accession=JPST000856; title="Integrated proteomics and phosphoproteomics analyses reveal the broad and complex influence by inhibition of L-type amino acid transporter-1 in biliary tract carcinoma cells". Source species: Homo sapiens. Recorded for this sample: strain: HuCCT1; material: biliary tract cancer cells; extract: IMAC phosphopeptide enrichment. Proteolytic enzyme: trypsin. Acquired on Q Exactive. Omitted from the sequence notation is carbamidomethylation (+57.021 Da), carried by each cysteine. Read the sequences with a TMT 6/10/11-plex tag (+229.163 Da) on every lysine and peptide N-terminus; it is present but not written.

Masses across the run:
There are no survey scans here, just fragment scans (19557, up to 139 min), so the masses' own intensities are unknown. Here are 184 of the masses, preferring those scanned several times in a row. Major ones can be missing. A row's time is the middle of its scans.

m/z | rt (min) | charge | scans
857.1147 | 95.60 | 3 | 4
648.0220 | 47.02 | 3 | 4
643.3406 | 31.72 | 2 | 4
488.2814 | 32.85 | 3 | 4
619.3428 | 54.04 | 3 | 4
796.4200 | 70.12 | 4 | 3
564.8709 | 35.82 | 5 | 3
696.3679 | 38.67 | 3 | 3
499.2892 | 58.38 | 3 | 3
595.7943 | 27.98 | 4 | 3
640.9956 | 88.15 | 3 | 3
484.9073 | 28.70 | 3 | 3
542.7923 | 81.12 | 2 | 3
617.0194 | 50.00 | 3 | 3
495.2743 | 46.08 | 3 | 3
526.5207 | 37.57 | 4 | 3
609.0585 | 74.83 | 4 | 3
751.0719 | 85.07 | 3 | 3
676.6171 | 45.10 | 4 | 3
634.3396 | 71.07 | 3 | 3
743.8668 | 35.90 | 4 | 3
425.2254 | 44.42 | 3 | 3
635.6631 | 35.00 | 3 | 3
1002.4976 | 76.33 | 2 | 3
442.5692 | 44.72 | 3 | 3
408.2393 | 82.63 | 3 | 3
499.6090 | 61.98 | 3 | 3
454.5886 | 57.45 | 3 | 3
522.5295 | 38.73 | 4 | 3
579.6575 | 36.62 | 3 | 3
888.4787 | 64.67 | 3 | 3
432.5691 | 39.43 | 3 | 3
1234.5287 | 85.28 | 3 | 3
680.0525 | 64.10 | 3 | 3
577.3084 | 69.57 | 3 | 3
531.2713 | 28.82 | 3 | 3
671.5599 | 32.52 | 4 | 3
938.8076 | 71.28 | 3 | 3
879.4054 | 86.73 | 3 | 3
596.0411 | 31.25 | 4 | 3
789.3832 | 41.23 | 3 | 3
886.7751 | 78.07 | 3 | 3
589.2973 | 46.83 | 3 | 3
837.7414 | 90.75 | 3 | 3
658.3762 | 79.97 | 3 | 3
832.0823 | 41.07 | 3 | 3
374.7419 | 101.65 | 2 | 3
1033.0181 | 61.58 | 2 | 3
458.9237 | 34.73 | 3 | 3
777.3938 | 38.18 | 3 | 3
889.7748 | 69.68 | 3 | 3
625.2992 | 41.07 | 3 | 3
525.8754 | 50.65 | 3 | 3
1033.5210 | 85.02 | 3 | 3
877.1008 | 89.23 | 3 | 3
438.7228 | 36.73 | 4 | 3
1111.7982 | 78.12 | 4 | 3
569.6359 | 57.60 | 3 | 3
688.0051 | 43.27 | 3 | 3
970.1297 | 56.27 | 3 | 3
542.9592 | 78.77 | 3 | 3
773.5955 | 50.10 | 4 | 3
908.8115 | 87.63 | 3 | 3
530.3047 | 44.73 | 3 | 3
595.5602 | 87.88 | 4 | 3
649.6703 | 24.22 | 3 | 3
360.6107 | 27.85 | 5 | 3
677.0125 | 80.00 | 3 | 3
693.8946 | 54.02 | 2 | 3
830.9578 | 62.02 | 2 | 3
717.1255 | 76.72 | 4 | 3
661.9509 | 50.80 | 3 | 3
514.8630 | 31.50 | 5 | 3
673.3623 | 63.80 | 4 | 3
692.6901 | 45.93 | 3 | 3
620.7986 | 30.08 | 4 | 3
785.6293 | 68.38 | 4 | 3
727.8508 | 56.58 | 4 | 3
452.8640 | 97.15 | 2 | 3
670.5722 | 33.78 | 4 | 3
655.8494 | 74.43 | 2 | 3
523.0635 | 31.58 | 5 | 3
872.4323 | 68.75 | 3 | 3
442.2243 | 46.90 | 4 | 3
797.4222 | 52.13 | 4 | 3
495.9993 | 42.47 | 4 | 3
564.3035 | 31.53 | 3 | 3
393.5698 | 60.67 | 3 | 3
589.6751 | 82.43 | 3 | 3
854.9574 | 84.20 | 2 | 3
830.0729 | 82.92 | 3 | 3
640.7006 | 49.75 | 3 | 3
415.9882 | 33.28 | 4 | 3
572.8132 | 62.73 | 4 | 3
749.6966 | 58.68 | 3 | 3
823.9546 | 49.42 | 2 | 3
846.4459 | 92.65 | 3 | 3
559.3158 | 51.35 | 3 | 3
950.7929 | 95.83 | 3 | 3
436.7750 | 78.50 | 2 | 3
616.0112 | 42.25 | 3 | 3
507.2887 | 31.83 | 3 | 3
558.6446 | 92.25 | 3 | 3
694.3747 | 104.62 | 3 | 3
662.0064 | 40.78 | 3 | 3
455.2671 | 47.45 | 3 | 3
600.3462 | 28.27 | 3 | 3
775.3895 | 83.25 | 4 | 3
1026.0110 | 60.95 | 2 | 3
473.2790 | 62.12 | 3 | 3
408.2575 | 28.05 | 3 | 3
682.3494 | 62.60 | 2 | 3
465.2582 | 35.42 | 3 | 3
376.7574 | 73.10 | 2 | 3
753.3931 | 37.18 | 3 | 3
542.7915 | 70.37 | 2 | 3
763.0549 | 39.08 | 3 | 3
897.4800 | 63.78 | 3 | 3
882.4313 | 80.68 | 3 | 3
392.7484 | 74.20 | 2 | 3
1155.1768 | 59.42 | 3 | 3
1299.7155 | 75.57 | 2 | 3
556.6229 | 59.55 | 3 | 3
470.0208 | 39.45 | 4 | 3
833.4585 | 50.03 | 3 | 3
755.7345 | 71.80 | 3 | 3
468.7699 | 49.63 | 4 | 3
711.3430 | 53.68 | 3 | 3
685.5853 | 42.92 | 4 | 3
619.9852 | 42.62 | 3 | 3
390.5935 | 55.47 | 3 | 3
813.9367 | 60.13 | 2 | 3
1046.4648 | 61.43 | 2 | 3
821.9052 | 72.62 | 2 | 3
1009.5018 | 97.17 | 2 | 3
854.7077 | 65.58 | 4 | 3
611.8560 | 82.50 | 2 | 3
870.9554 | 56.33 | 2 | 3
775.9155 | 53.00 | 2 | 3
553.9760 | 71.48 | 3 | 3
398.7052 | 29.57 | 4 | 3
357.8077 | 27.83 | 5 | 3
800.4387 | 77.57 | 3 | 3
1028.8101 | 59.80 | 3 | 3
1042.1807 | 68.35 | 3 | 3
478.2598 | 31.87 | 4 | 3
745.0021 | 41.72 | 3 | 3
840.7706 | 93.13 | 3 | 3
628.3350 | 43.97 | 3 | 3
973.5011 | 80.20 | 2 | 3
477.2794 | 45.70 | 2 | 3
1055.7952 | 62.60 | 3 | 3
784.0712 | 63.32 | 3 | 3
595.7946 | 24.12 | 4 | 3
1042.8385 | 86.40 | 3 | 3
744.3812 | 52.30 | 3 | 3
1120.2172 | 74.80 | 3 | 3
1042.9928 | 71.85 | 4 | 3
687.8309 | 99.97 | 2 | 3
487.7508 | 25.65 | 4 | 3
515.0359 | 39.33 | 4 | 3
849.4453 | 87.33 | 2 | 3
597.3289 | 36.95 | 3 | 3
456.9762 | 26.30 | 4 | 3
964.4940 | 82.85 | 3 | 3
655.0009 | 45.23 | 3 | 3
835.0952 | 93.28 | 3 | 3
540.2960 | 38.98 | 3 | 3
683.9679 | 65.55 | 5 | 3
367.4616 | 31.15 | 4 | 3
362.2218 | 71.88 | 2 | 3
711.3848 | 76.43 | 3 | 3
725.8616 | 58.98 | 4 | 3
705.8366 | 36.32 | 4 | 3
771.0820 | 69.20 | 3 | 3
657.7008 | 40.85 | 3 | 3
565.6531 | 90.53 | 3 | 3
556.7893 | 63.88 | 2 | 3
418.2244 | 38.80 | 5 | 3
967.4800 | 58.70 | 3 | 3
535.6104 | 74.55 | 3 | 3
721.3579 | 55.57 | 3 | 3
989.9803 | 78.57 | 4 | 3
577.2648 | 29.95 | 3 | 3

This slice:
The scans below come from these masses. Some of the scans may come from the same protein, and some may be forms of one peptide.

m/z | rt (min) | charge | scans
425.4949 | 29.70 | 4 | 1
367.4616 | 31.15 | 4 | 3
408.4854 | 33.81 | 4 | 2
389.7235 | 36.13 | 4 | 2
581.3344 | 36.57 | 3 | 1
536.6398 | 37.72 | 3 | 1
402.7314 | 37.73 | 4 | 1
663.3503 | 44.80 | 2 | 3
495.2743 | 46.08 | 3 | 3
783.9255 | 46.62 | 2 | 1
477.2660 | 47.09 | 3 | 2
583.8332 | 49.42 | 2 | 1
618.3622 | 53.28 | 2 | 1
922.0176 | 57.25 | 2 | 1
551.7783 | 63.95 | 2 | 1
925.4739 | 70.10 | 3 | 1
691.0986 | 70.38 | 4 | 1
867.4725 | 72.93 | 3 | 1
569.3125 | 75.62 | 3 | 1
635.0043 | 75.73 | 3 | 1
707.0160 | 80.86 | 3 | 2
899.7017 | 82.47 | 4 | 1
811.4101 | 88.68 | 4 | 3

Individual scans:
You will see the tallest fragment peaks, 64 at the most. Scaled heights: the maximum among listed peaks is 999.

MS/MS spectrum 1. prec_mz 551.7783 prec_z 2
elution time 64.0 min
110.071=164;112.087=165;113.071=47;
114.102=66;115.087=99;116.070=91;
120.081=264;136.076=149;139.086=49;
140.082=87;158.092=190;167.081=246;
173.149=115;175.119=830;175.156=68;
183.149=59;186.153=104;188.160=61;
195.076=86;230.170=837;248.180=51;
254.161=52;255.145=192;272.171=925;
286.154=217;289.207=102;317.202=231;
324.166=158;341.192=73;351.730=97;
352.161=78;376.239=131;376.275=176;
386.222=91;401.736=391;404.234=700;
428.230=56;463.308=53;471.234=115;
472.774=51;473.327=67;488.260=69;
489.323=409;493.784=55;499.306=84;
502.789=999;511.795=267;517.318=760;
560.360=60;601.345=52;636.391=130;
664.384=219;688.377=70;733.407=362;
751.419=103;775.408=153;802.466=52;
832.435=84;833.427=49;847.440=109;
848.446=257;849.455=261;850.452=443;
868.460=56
Possible identities: {"SSLFS(ph)PR": "almost certain, 99%"}
Source protein: [F-actin]-monooxygenase MICAL3 (MICAL3, Q7RTP6)
Fragment matches: 502.789 precursor-H3PO4²⁺; 272.171 y2; 230.170 tag ion; 175.119 y1; 517.318 b3; 404.234 b2; 489.323 a3; 733.407 b5-H3PO4; 120.081 immonium F; 317.202 b1; 664.384 b4; 255.145 y2-NH3; 158.092 y1-NH3; 112.087 immonium R-NH3; 376.239 a2; 636.391 a4; 289.207 a1; 386.222 b2-H2O; 499.306 b3-H2O; 341.192 y3-H3PO4; 688.377 y6-H3PO4; 488.260 y4-H3PO4; 254.161 y2-H2O; 601.345 y5-H3PO4

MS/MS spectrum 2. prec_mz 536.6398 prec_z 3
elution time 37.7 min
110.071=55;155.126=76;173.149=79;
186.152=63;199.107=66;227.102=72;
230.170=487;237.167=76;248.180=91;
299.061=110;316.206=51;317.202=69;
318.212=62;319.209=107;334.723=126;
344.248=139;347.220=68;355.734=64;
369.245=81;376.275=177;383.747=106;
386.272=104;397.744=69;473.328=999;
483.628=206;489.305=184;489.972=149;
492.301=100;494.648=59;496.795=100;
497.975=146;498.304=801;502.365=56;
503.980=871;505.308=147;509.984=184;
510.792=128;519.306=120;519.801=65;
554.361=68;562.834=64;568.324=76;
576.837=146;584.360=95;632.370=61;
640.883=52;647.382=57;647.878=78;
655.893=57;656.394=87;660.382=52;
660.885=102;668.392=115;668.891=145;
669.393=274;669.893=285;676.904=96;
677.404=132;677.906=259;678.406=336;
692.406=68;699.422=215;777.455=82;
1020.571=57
Possible identities: {"RVS(ph)RTPEPK": "highly likely, 85%", "RVSRT(ph)PEPK": "less likely, 15%"}
Source protein: Serine/arginine repetitive matrix protein 1 (SRRM1, Q8IYB3)
Fragment matches (best match): 473.328 y2; 503.980 precursor-H3PO4³⁺; 230.170 tag ion; 699.422 y4; 376.275 y1; 519.306 b7-H3PO4²⁺; 386.272 b1; 584.360 y3-H2O; 237.167 y2²⁺; 554.361 b3-H3PO4; 355.734 b4-H3PO4²⁺; 562.834 y8-H3PO4²⁺

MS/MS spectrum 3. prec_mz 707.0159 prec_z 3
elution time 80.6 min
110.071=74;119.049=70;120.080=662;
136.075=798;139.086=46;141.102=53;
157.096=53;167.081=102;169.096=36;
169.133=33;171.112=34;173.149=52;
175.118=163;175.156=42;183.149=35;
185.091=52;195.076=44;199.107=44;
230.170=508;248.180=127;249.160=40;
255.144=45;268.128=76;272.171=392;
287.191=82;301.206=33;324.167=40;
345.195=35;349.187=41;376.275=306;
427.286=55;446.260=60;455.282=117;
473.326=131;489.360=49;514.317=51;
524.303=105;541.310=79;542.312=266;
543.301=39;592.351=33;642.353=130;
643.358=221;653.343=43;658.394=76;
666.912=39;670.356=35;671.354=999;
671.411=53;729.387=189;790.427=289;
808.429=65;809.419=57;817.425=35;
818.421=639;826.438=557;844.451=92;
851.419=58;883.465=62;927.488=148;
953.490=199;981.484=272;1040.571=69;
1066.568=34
Possible identities: {"GPASQFYITPSTSLS(ph)PR isolated at M+1": "more likely than not, 70%", "GPASQFYITPSTS(ph)LSPR isolated at M+1": "less likely, 5%"}
Source protein: YLP motif-containing protein 1 (YLPM1, P49750), if the peptide is right
Fragment matches (best match): 136.075 immonium Y; 120.080 immonium F; 826.438 y8-H3PO4; 230.170 tag ion; 272.171 y2; 542.312 b4; 643.358 y6-H3PO4 M+1; 729.387 y7-H3PO4; 175.118 y1; 927.488 y9-H3PO4; 642.353 y6-H3PO4; 455.282 b3; 524.303 b4-H2O; 167.081 int. PS-H2O; 287.191 b1; 541.310 y5-H3PO4; 1040.571 y10-H3PO4; 427.286 a3; 141.102 int. PA-CO; 157.096 int. PS-CO; 185.091 int. PS; 514.317 a4; 255.144 y2-NH3; 199.107 int. TP; 653.343 b5-NH3; 169.096 int. PA; 171.112 int. TP-CO

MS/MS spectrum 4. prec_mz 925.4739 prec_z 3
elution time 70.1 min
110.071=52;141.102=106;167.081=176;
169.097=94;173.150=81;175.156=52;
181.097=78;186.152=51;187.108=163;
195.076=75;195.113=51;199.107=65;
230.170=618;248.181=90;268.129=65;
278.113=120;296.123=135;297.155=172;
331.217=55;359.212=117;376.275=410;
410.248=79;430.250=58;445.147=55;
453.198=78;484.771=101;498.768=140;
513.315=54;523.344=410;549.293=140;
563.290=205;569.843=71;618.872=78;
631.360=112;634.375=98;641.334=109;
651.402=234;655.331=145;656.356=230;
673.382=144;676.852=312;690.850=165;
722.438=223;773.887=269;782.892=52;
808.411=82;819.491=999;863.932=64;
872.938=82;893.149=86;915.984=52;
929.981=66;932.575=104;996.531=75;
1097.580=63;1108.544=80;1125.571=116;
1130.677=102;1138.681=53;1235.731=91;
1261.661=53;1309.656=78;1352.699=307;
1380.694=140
Possible identities: {"EASRPPEEPSAPS(ph)PTLPAQFK": "almost certain, 98%"}
Source protein: Negative elongation factor A (NELFA, Q9H3P2)
Fragment matches: 819.491 y5; 230.170 tag ion; 376.275 y1; 523.344 y2; 1352.699 a11; 773.887 b13-H3PO4²⁺; 651.402 y3; 656.356 b4-NH3; 722.438 y4; 563.290 b8²⁺; 297.155 int. PAQ; 690.850 b11²⁺; 655.331 b10²⁺; 673.382 b4; 498.768 b7²⁺; 1380.694 b11; 359.212 b1; 1125.571 b8; 141.102 int. AP-CO; 932.575 y6; 1130.677 y8; 634.375 y3-NH3; 169.097 int. AP; 872.938 b15-H3PO4²⁺; 1108.544 b8-NH3; 410.248 y5²⁺; 181.097 int. PT-H2O; 453.198 int. PPEE; 1309.656 b10; 996.531 b7; 199.107 int. PT; 1097.580 a8; 430.250 b2; 331.217 a1; 195.113 int. PP

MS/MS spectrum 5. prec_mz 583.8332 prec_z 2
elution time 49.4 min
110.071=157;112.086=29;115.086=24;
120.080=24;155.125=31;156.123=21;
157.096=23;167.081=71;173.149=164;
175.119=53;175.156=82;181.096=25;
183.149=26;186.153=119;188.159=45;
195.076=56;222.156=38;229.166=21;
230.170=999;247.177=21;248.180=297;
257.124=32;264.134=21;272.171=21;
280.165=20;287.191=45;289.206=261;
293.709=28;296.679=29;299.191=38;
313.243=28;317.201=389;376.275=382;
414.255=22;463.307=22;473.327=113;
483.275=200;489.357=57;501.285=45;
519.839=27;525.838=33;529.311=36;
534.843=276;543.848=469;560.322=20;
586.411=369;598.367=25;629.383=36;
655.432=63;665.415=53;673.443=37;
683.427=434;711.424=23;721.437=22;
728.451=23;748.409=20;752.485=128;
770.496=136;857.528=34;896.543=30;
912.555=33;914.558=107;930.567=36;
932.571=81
Possible identities: {"SPSHTRPR": "almost certain, 98%"}
Source protein: Serine/arginine repetitive matrix protein 1 (SRRM1, Q8IYB3)
Fragment matches: 230.170 tag ion; 317.201 b1; 289.206 a1; 483.275 b3-H2O; 110.071 immonium H; 175.119 y1; 501.285 b3; 112.086 immonium R-NH3; 414.255 b2; 272.171 y2

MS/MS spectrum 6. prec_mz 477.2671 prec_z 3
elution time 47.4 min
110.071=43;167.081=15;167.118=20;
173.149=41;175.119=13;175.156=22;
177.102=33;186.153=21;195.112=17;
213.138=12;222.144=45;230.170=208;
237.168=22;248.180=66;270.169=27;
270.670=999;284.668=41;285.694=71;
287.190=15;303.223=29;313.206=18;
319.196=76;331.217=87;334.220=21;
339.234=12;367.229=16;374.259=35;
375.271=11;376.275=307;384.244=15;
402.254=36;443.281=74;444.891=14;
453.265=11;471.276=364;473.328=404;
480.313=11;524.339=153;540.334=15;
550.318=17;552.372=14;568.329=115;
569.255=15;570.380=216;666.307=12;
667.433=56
Possible identities: {"TAS(ph)PPPPPK": "almost certain, 99%"}
Source protein: Serine/arginine repetitive matrix protein 1 (SRRM1, Q8IYB3)
Fragment matches: 473.328 y2; 471.276 b3-H3PO4; 376.275 y1; 570.380 y3; 230.170 tag ion; 568.329 b4-H3PO4; 331.217 b1; 285.694 y3²⁺; 667.433 y4; 402.254 b2; 374.259 a2; 303.223 a1; 237.168 y2²⁺; 334.220 y4²⁺; 167.118 int. PP-CO; 195.112 int. PP; 569.255 b3; 384.244 b2-H2O; 552.372 y3-H2O; 666.307 b4

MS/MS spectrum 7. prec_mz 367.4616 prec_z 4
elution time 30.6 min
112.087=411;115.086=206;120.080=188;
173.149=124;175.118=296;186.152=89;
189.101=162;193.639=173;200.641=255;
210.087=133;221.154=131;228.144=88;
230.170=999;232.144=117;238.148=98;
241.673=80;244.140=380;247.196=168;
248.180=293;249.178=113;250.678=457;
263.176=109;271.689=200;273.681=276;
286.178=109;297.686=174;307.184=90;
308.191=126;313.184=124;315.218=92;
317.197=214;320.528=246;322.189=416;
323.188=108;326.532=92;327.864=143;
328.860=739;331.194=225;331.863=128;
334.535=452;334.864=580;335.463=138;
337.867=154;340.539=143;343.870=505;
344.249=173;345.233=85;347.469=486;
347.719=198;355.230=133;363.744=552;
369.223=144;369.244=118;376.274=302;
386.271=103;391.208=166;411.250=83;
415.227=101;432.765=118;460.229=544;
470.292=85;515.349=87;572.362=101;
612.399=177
Possible identities: {"RTSS(ph)PPRK": "more likely than not, 65%", "RTS(ph)SPPRK": "less likely, 20%"}
Source protein: Serine/arginine repetitive matrix protein 1 (SRRM1, Q8IYB3)
Fragment matches (best match): 230.170 tag ion; 363.744 y4²⁺; 322.189 b4-H3PO4²⁺; 112.087 immonium R-NH3; 376.274 y1; 612.399 y3-NH3; 193.639 b1²⁺; 355.230 y4-NH3²⁺; 386.271 b1; 315.218 y3²⁺; 515.349 y2-NH3; 470.292 b2-NH3

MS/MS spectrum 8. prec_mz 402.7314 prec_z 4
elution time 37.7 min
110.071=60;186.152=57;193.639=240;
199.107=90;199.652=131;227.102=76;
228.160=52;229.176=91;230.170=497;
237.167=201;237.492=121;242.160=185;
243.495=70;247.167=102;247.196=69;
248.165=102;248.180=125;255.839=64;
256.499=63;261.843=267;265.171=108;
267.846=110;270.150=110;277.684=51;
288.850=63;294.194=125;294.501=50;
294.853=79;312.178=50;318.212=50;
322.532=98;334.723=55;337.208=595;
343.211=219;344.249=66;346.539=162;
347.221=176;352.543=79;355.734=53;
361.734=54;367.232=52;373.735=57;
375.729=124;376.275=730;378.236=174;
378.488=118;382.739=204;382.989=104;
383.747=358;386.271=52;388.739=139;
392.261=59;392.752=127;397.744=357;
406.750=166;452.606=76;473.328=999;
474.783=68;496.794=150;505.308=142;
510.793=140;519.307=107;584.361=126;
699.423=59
The same neutral mass as scan 2, at another charge and at about the same time. Recurring here: scan 2's b1, y1, y2, y2²⁺ and y4.
Possible identities: {"RVS(ph)RTPEPK": "highly likely, 90%", "RVSRT(ph)PEPK": "less likely, 5%"}
Source protein: Serine/arginine repetitive matrix protein 1 (SRRM1, Q8IYB3)
Fragment matches (best match): 473.328 y2; 376.275 y1; 230.170 tag ion; 193.639 b1²⁺; 237.167 y2²⁺; 378.236 precursor-H3PO4⁴⁺; 584.361 y3-H2O; 378.488 precursor-H3PO4⁴⁺ M+1; 270.150 b4³⁺; 519.307 b7-H3PO4²⁺; 699.423 y4; 355.734 b4-H3PO4²⁺; 386.271 b1; 277.684 b3-H3PO4²⁺

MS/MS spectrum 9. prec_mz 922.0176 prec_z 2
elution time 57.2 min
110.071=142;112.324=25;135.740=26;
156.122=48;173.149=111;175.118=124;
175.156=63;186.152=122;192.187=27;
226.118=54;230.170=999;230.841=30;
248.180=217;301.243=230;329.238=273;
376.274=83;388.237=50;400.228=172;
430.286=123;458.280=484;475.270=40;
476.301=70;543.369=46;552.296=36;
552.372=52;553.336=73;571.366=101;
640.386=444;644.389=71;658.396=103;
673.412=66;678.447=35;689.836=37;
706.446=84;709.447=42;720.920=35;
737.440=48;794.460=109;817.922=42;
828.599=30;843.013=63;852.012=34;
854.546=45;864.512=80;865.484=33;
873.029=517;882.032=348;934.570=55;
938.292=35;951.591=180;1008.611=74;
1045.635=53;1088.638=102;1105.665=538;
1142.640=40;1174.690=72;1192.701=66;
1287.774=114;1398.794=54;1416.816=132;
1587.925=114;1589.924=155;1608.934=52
Possible identities: {"VELS(ph)PGPPKPAGR": "almost certain, 99%"}
Source protein: Pseudouridylate synthase RPUSD2 (RPUSD2, Q8IZ73)
Fragment matches: 230.170 tag ion; 1105.665 y9; 873.029 precursor-H3PO4²⁺; 458.280 b2; 640.386 b4-H3PO4; 329.238 b1; 301.243 a1; 951.591 y7; 400.228 y4; 1416.816 y12-H3PO4; 175.118 y1; 430.286 a2; 1287.774 y11-H3PO4; 794.460 b6-H3PO4; 1088.638 y9-NH3; 571.366 b3; 706.446 int. PGPPK; 1008.611 y8; 553.336 y9²⁺; 1174.690 y10-H3PO4; 644.389 y11-H3PO4²⁺; 476.301 y7²⁺; 673.412 b9-H3PO4²⁺; 934.570 y7-NH3; 226.118 int. PAG; 552.372 int. PPK; 737.440 b5-H3PO4; 543.369 a3; 854.546 y6

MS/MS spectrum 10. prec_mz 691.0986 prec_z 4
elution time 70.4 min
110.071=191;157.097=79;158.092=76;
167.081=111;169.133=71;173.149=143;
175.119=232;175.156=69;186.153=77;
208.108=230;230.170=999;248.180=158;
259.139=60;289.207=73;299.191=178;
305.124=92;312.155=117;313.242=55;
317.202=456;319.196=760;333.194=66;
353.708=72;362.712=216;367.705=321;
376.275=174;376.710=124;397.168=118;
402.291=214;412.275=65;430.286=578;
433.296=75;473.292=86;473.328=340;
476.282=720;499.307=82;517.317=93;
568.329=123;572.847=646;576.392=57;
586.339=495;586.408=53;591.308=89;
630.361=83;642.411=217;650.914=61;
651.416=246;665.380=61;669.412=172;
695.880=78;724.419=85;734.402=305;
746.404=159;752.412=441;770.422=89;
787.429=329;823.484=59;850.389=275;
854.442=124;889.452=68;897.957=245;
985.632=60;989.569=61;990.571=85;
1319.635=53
Possible identities: {"SISS(ph)PSVSSETMDKPVDLSTR": "almost certain, 98%"}
Source protein: E3 SUMO-protein ligase RanBP2 (RANBP2, P49792)
Fragment matches: 230.170 tag ion; 476.282 y4; 572.847 y8²⁺; 430.286 b2; 586.339 b4-H3PO4; 317.202 b1; 787.429 y7; 850.389 b6-H2O; 897.957 y14²⁺; 175.119 y1; 402.291 a2; 669.412 int. DKPV; 746.404 y11²⁺; 854.442 y13²⁺; 312.155 int. PVD; 517.317 b3; 770.422 b6-H3PO4; 591.308 y5; 473.292 int. DK; 630.361 y9²⁺; 499.307 b3-H2O; 695.880 y10²⁺; 158.092 y1-NH3; 289.207 a1; 889.452 y14-NH3²⁺; 412.275 b2-H2O; 259.139 y2-NH3

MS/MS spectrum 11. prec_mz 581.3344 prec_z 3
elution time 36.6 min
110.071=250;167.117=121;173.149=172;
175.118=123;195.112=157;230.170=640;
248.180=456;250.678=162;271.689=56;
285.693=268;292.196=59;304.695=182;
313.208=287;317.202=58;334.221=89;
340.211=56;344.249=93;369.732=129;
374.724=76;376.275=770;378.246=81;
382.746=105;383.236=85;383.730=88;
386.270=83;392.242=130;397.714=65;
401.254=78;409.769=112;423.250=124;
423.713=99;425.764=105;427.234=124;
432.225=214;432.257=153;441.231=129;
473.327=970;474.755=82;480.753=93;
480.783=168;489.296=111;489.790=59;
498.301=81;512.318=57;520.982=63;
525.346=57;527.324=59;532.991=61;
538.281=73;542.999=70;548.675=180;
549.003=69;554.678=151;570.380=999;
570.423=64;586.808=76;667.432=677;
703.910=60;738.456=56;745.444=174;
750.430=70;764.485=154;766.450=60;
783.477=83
Compared with scan 6, this peptide measures about 312.20 Da heavier. Recurring here: scan 6's y1, y2, y3, y3²⁺, y4 and y4²⁺.
Possible identities: {"RRT(ph)ASPPPPPK": "highly likely, 90%", "RRTAS(ph)PPPPPK": "less likely, 10%"}
Source protein: Serine/arginine repetitive matrix protein 1 (SRRM1, Q8IYB3)
Fragment matches (best match): 570.380 y3; 473.327 y2; 376.275 y1; 667.432 y4; 230.170 tag ion; 313.208 b3-H3PO4²⁺; 285.693 y3²⁺; 432.225 b5-H2O²⁺; 548.675 precursor-H3PO4³⁺; 195.112 int. PP; 764.485 y5; 392.242 b5-H3PO4²⁺; 441.231 b5²⁺; 167.117 int. PP-CO; 489.296 b7-H3PO4²⁺; 382.746 y5²⁺; 480.753 b6-H2O²⁺; 334.221 y4²⁺; 783.477 b5-H3PO4; 386.270 b1; 586.808 b8²⁺; 538.281 b7²⁺; 397.714 b4²⁺; 525.346 b2-NH3; 271.689 b2²⁺

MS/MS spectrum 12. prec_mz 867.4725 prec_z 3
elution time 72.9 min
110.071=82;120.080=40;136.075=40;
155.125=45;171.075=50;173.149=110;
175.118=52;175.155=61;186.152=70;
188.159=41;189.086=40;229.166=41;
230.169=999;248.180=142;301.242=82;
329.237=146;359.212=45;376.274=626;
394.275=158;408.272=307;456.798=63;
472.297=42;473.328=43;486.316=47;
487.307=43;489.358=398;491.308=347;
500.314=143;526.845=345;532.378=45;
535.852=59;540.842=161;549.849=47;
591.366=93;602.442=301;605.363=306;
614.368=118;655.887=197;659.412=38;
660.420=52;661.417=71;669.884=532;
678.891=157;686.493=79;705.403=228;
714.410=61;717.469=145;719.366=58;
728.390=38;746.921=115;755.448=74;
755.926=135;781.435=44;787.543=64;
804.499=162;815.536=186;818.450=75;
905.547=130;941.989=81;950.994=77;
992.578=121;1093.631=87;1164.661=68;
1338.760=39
Possible identities: {"VKEPS(ph)VQ(deam)EATSTSDILK": "highly likely, 90%"}
Source protein: Serine/arginine repetitive matrix protein 1 (SRRM1, Q8IYB3)
Fragment matches: 230.169 tag ion; 376.274 y1; 669.884 b8-H3PO4²⁺; 489.358 y2; 491.308 b5-H3PO4²⁺; 408.272 b3²⁺; 605.363 b7-H3PO4²⁺; 602.442 y3; 705.403 b9-H3PO4²⁺; 815.536 b3; 804.499 y5; 540.842 b6-H3PO4²⁺; 329.237 b1; 717.469 y4; 755.926 b10-H3PO4²⁺; 905.547 y6; 992.578 y7; 1093.631 y8; 301.242 a1; 686.493 b2; 950.994 b14-H3PO4²⁺; 1164.661 y9; 787.543 a3; 456.798 b4²⁺; 171.075 int. TS-H2O; 487.307 int. KE; 189.086 int. TS; 1338.760 b8-H3PO4

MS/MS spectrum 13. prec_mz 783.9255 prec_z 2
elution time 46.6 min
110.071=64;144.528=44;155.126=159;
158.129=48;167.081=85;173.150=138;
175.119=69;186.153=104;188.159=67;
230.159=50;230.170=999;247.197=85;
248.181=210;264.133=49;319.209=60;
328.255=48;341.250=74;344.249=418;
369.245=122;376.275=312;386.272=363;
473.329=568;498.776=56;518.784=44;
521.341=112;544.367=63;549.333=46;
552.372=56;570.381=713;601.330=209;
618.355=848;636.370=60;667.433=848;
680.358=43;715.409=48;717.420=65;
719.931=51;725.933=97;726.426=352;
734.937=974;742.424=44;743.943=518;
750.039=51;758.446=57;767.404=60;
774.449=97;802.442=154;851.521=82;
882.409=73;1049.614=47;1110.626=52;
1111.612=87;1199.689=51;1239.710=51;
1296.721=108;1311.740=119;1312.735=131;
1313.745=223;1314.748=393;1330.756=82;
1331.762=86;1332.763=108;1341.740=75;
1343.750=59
Possible identities: {"RYS(ph)PSPPPK": "about even, 60%", "RYSPS(ph)PPPK": "less likely, 35%"}
Source protein: Serine/arginine repetitive matrix protein 1 (SRRM1, Q8IYB3)
Fragment matches (best match): 230.170 tag ion; 734.937 precursor-H3PO4²⁺; 618.355 b3-H3PO4; 667.433 y4; 570.381 y3; 473.329 y2; 386.272 b1; 376.275 y1; 802.442 b5-H3PO4; 521.341 a2; 851.521 y6; 882.409 b5-H2O; 498.776 b7-H3PO4²⁺; 552.372 y3-H2O; 715.409 b4-H3PO4; 549.333 b2

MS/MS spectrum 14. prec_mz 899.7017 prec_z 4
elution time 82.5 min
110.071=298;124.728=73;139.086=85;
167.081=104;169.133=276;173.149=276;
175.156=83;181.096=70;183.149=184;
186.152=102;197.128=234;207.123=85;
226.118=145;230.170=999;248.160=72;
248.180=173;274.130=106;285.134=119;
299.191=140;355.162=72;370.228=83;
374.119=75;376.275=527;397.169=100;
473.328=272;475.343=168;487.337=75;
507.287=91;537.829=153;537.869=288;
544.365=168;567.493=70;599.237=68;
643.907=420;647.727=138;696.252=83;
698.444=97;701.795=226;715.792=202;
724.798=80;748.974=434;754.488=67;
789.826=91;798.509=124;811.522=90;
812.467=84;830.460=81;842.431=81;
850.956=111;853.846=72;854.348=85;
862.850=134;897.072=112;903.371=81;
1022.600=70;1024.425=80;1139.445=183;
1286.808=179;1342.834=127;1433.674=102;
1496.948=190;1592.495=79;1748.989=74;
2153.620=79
Possible identities: {"S(ph)AHGDDDDDGPHFEPVVPLPDKIEVK": "almost certain, 99%"}
Source protein: E3 SUMO-protein ligase RanBP2 (RANBP2, P49792)
Fragment matches: 230.170 tag ion; 376.275 y1; 748.974 y9²⁺; 643.907 y7²⁺; 110.071 immonium H; 537.869 y5²⁺; 715.792 b12-H3PO4²⁺; 1496.948 y9; 1139.445 b9-H3PO4; 1286.808 y7; 475.343 y2; 647.727 b10²⁺; 798.509 y10²⁺; 397.169 b1; 507.287 b3-H3PO4; 854.348 b14-H3PO4²⁺ M+1; 812.467 int. PDKIE; 370.228 b2-H3PO4; 696.252 b11²⁺; 1024.425 b8-H3PO4; 853.846 b14-H3PO4²⁺

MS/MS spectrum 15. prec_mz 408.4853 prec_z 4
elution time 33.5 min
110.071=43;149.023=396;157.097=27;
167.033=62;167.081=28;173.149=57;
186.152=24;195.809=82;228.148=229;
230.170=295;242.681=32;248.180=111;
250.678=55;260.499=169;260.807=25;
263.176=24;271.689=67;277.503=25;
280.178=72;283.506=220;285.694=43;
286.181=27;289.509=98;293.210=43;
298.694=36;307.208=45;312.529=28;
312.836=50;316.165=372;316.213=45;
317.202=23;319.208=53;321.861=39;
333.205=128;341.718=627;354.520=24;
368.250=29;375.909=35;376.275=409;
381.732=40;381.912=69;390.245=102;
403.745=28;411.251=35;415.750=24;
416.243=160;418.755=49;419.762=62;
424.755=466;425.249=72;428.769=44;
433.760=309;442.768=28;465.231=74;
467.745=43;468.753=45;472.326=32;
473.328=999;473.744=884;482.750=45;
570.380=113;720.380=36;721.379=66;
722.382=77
Possible identities: {"RRAS(ph)PSPPPK": "almost certain, 99%"}
Source protein: Serine/arginine repetitive matrix protein 1 (SRRM1, Q8IYB3)
Fragment matches: 473.328 y2; 473.744 b6-H2O²⁺; 341.718 b4-H3PO4²⁺; 376.275 y1; 433.760 b6-H3PO4²⁺; 230.170 tag ion; 570.380 y3; 390.245 b5-H3PO4²⁺; 271.689 b2²⁺; 307.208 b3²⁺; 482.750 b6²⁺; 285.694 y3²⁺; 298.694 b3-NH3²⁺; 260.807 b4³⁺; 354.520 b7³⁺; 263.176 b2-NH3²⁺

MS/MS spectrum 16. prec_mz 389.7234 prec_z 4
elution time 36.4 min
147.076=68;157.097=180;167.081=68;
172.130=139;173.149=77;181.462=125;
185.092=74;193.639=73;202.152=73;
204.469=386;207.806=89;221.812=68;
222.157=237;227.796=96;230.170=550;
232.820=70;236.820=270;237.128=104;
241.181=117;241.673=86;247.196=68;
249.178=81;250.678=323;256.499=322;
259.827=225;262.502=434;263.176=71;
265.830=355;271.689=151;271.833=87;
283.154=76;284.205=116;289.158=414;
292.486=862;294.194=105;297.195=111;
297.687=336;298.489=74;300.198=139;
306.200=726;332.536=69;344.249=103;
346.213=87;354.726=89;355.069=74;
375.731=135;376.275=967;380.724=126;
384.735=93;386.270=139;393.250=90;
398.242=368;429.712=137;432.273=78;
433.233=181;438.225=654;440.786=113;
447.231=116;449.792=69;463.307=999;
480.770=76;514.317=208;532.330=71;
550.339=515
Possible identities: {"RRS(ph)PSLSSK": "almost certain, 99%"}
Source protein: Serine/arginine repetitive matrix protein 1 (SRRM1, Q8IYB3)
Fragment matches: 463.307 y2; 376.275 y1; 306.200 b3-H3PO4²⁺; 438.225 b5-H2O²⁺; 230.170 tag ion; 550.339 y3; 398.242 b5-H3PO4²⁺; 271.689 b2²⁺; 386.270 b1; 375.731 y5²⁺; 181.462 b2³⁺; 447.231 b5²⁺; 237.128 b3³⁺; 354.726 b4-H3PO4²⁺; 298.489 b5³⁺; 193.639 b1²⁺; 263.176 b2-NH3²⁺; 532.330 y3-H2O

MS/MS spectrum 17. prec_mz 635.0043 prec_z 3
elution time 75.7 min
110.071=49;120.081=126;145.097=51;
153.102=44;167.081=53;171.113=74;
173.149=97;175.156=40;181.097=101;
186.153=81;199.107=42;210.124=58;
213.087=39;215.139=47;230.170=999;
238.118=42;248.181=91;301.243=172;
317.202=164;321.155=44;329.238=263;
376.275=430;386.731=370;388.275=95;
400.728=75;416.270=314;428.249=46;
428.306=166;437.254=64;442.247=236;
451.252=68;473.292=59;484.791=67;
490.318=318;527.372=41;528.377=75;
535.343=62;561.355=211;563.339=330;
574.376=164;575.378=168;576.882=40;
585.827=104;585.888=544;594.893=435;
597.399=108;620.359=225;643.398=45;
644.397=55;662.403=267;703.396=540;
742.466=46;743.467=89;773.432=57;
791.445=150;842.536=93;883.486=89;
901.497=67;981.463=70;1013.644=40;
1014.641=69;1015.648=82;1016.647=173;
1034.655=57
Possible identities: {"SVFGT(ph)PTLETANK": "almost certain, 99%"}
Source protein: E3 SUMO-protein ligase RanBP2 (RANBP2, P49792)
Fragment matches: 230.170 tag ion; 703.396 b5-H3PO4; 376.275 y1; 563.339 b3; 490.318 y2; 416.270 b2; 662.403 y4; 620.359 b4; 561.355 y3; 317.202 b1; 791.445 y5; 120.081 immonium F; 388.275 a2; 981.463 b7-H2O; 901.497 b7-H3PO4; 535.343 a3; 473.292 y2-NH3; 773.432 y5-H2O; 644.397 y4-H2O

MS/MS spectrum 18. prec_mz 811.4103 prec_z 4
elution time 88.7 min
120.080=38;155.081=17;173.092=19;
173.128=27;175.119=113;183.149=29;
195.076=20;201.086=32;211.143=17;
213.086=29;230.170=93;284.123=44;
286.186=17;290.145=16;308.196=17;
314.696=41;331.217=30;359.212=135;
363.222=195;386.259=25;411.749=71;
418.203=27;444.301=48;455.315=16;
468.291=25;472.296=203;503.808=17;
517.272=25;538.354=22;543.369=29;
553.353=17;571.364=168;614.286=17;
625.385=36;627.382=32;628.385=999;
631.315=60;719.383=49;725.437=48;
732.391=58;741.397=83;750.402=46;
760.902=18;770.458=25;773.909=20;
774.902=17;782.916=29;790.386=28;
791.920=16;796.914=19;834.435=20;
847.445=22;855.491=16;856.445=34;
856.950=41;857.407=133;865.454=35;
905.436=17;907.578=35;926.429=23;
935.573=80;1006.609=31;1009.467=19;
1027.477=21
Possible identities: {"ELVGPPLAET(ph)VFTPKTS(ph)PENVQDR": "more likely than not, 65%", "ELVGPPLAETVFT(ph)PKTS(ph)PENVQDR": "less likely, 30%"}
Source protein: E3 SUMO-protein ligase RanBP2 (RANBP2, P49792)
Fragment matches (best match): 628.385 b4; 472.296 b2; 571.364 b3; 359.212 b1; 857.407 y7; 175.119 y1; 230.170 tag ion; 741.397 y11-H3PO4²⁺; 935.573 b7; 631.315 y5; 725.437 b5; 444.301 a2; 120.080 immonium F; 907.578 a7; 865.454 y13-H3PO4²⁺; 201.086 int. AE; 1006.609 b8; 331.217 a1; 543.369 a3; 183.149 int. PL-CO; 790.386 y11²⁺; 418.203 y3; 517.272 y4; 926.429 y8-H3PO4; 1027.477 y9-H3PO4; 173.092 int. AE-CO; 155.081 int. GP; 308.196 int. PPL; 553.353 b3-H2O; 905.436 y13-H2O²⁺; 614.286 y5-NH3; 211.143 int. PL; 791.920 y12-H3PO4²⁺; 455.315 int. PK; 290.145 y2

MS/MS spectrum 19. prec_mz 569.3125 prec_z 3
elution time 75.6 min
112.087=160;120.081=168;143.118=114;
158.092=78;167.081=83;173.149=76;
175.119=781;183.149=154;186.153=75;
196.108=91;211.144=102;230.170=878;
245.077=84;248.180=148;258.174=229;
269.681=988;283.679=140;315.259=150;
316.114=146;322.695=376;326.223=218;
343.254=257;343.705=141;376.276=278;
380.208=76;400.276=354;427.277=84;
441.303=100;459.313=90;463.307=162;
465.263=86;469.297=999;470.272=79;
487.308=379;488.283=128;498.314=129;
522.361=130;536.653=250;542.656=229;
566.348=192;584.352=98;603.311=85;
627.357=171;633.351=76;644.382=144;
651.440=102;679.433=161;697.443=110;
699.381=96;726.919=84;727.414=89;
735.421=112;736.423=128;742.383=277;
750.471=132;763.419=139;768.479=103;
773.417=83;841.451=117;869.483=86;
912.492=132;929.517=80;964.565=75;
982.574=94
Possible identities: {"LGS(ph)PLAVDEALRR": "almost certain, 99%"}
Source protein: [F-actin]-monooxygenase MICAL3 (MICAL3, Q7RTP6)
Fragment matches: 469.297 b3-H3PO4; 230.170 tag ion; 175.119 y1; 322.695 y5²⁺; 400.276 b2; 742.383 y6-NH3; 343.254 b1; 536.653 precursor-H3PO4³⁺; 258.174 y4²⁺; 566.348 b4-H3PO4; 627.357 y5-NH3; 679.433 b5-H3PO4; 112.087 immonium R-NH3; 183.149 int. PL-CO; 315.259 a1; 316.114 int. DEA; 644.382 y5; 750.471 b6-H3PO4; 912.492 y8-NH3; 498.314 y4-NH3; 841.451 y7-NH3; 211.144 int. PL; 465.263 y8²⁺; 245.077 int. DE; 427.277 y3-NH3; 929.517 y8; 470.272 int. EALR; 158.092 y1-NH3; 633.351 y12-H3PO4²⁺; 380.208 y6²⁺; 964.565 b8-H3PO4

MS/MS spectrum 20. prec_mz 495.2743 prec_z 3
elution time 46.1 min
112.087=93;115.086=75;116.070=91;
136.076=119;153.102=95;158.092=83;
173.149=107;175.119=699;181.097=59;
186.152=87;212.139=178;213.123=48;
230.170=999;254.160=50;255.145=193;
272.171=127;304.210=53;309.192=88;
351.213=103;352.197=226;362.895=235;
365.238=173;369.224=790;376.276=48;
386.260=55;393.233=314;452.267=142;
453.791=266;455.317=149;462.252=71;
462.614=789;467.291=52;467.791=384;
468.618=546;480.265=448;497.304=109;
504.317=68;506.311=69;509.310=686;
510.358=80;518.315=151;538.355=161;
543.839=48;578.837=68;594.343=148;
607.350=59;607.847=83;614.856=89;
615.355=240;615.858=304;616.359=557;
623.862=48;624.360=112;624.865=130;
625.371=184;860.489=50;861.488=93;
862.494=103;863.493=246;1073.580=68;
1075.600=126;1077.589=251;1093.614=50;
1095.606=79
Possible identities: {"YSPKT(ph)PPR": "almost certain, 99%"}
Source protein: E3 SUMO-protein ligase RanBP2 (RANBP2, P49792) (or a close relative)
Fragment matches: 230.170 tag ion; 369.224 y3; 462.614 precursor-H3PO4³⁺; 175.119 y1; 509.310 b5-H3PO4²⁺; 480.265 b2; 467.791 b4²⁺; 393.233 b1; 453.791 y6-H3PO4²⁺; 352.197 y3-NH3; 255.145 y2-NH3; 365.238 a1; 455.317 int. PK; 452.267 a2; 272.171 y2; 136.076 immonium Y; 497.304 y7-H3PO4²⁺; 351.213 y3-H2O; 112.087 immonium R-NH3; 158.092 y1-NH3; 462.252 b2-H2O; 254.160 y2-H2O

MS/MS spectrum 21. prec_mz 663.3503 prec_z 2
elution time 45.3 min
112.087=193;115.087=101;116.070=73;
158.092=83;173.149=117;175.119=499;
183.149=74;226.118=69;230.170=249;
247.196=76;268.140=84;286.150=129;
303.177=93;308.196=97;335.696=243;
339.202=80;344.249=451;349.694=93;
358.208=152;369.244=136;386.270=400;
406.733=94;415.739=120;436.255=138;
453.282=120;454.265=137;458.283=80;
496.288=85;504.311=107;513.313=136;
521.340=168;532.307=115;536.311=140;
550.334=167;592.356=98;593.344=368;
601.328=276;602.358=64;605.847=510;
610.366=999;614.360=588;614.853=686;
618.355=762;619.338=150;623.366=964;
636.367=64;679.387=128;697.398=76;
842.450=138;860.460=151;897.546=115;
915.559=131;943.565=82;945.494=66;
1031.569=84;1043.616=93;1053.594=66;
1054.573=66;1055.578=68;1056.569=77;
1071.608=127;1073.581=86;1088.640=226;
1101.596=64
Possible identities: {"RYS(ph)PPIQR": "almost certain, 99%"}
Source protein: Serine/arginine repetitive matrix protein 1 (SRRM1, Q8IYB3)
Fragment matches: 610.366 y5; 618.355 b3-H3PO4; 614.360 precursor-H3PO4²⁺; 175.119 y1; 386.270 b1; 593.344 y5-NH3; 230.170 tag ion; 112.087 immonium R-NH3; 521.340 a2; 358.208 b4-H3PO4²⁺; 842.450 y7-H3PO4; 436.255 int. PPIQ; 513.313 y4; 286.150 y2-NH3; 679.387 y6-H3PO4; 532.307 b2-NH3; 308.196 int. PPI; 406.733 b5-H3PO4²⁺; 303.177 y2; 496.288 y4-NH3; 158.092 y1-NH3; 339.202 int. PIQ; 1053.594 b7-H3PO4

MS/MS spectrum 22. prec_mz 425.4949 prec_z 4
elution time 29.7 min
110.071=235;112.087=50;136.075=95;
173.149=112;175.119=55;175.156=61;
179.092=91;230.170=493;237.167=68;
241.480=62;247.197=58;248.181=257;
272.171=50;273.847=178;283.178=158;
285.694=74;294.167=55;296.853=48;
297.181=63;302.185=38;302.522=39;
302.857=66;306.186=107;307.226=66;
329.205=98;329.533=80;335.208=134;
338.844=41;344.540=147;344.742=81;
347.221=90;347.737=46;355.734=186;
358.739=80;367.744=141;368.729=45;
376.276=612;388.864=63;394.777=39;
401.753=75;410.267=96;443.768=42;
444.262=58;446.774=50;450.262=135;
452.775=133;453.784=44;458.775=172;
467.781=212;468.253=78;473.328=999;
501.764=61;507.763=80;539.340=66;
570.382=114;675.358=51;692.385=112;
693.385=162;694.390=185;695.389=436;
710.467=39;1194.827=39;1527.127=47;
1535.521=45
Possible identities: {"RRVS(ph)HSPPPK": "more likely than not, 80%", "RRVSHS(ph)PPPK": "less likely, 20%"}
Source protein: Serine/arginine repetitive matrix protein 1 (SRRM1, Q8IYB3)
Fragment matches (best match): 473.328 y2; 376.276 y1; 230.170 tag ion; 110.071 immonium H; 467.781 b6-H3PO4²⁺; 355.734 b4-H3PO4²⁺; 570.382 y3; 507.763 b6-H2O²⁺; 285.694 y3²⁺; 237.167 y2²⁺; 112.087 immonium R-NH3; 368.729 y5-H2O²⁺; 710.467 b4-H3PO4

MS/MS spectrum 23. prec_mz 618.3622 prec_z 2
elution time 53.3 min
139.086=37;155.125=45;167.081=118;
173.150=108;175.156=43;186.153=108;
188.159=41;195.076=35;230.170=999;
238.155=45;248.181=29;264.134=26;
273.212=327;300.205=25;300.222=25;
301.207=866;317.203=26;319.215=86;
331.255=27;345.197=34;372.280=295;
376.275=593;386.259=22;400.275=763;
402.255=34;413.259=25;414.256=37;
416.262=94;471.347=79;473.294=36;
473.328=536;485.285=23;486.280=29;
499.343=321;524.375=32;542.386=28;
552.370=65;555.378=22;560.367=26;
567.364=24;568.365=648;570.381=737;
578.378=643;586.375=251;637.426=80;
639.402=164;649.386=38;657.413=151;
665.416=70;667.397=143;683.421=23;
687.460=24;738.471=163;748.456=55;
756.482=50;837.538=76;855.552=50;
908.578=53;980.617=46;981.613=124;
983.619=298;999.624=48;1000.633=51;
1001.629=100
Possible identities: {"AVVS(ph)PPK": "almost certain, 99%"}
Source protein: E3 SUMO-protein ligase RanBP2 (RANBP2, P49792) (or a close relative)
Fragment matches: 230.170 tag ion; 301.207 b1; 400.275 b2; 570.381 y3; 568.365 b4-H3PO4; 376.275 y1; 473.328 y2; 273.212 a1; 499.343 b3; 372.280 a2; 639.402 y4-H3PO4; 738.471 y5-H3PO4; 471.347 a3; 837.538 y6-H3PO4; 665.416 b5-H3PO4; 552.370 y3-H2O

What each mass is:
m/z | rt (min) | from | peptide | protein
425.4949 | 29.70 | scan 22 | RRVS(ph)HSPPPK (site uncertain) | SRRM1
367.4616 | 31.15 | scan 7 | RTSS(ph)PPRK (site uncertain) | SRRM1
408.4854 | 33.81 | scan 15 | RRAS(ph)PSPPPK | SRRM1
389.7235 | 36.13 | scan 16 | RRS(ph)PSLSSK | SRRM1
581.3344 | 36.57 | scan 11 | RRT(ph)ASPPPPPK (site uncertain) | SRRM1
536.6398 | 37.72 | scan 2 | RVS(ph)RTPEPK (site uncertain) | SRRM1
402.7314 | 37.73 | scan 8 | RVS(ph)RTPEPK (site uncertain) | SRRM1
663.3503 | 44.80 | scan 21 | RYS(ph)PPIQR | SRRM1
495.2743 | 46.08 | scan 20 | YSPKT(ph)PPR | RANBP2 (or a close relative)
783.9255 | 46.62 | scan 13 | RYS(ph)PSPPPK (site uncertain) | SRRM1
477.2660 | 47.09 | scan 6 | TAS(ph)PPPPPK | SRRM1
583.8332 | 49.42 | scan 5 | SPSHTRPR | SRRM1
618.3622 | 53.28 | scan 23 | AVVS(ph)PPK | RANBP2 (or a close relative)
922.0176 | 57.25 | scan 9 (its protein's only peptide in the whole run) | VELS(ph)PGPPKPAGR | RPUSD2 (rests on one peptide)
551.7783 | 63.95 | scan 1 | SSLFS(ph)PR | MICAL3
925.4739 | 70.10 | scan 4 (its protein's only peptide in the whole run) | EASRPPEEPSAPS(ph)PTLPAQFK | NELFA (rests on one peptide)
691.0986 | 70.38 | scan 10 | SISS(ph)PSVSSETMDKPVDLSTR | RANBP2
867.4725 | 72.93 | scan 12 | VKEPS(ph)VQ(deam)EATSTSDILK | SRRM1
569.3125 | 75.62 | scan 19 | LGS(ph)PLAVDEALRR | MICAL3
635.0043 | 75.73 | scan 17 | SVFGT(ph)PTLETANK | RANBP2
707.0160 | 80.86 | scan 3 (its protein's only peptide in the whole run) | GPASQFYITPSTSLS(ph)PR isolated at M+1 (uncertain) | YLPM1, if the peptide is right (rests on one peptide)
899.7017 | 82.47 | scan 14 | S(ph)AHGDDDDDGPHFEPVVPLPDKIEVK | RANBP2
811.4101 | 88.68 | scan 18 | ELVGPPLAET(ph)VFTPKTS(ph)PENVQDR (site uncertain) | RANBP2

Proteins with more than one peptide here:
- Scans 1 and 19: 2 peptides of [F-actin]-monooxygenase MICAL3 (MICAL3, Q7RTP6). These scans cover residues 1308-1320 and 1700-1706 of its 2002 residues.
- Scans 2, 5, 6, 7, 8, 11, 12, 13, 15, 16, 21 and 22: 11 peptides of Serine/arginine repetitive matrix protein 1 (SRRM1, Q8IYB3). These scans cover residues 230-246, 292-299, 377-384, 595-642, 651-659 and 723-731 of its 904 residues.
- Scans 10, 14, 17, 18, 20 and 23: 6 peptides of E3 SUMO-protein ligase RanBP2 (RANBP2, P49792). These scans cover residues 795-802, 1140-1152, 1160-1185, 1384-1407, 2507-2513 and 2802-2822 of its 3224 residues. 2 of the peptides could also come from a close relative.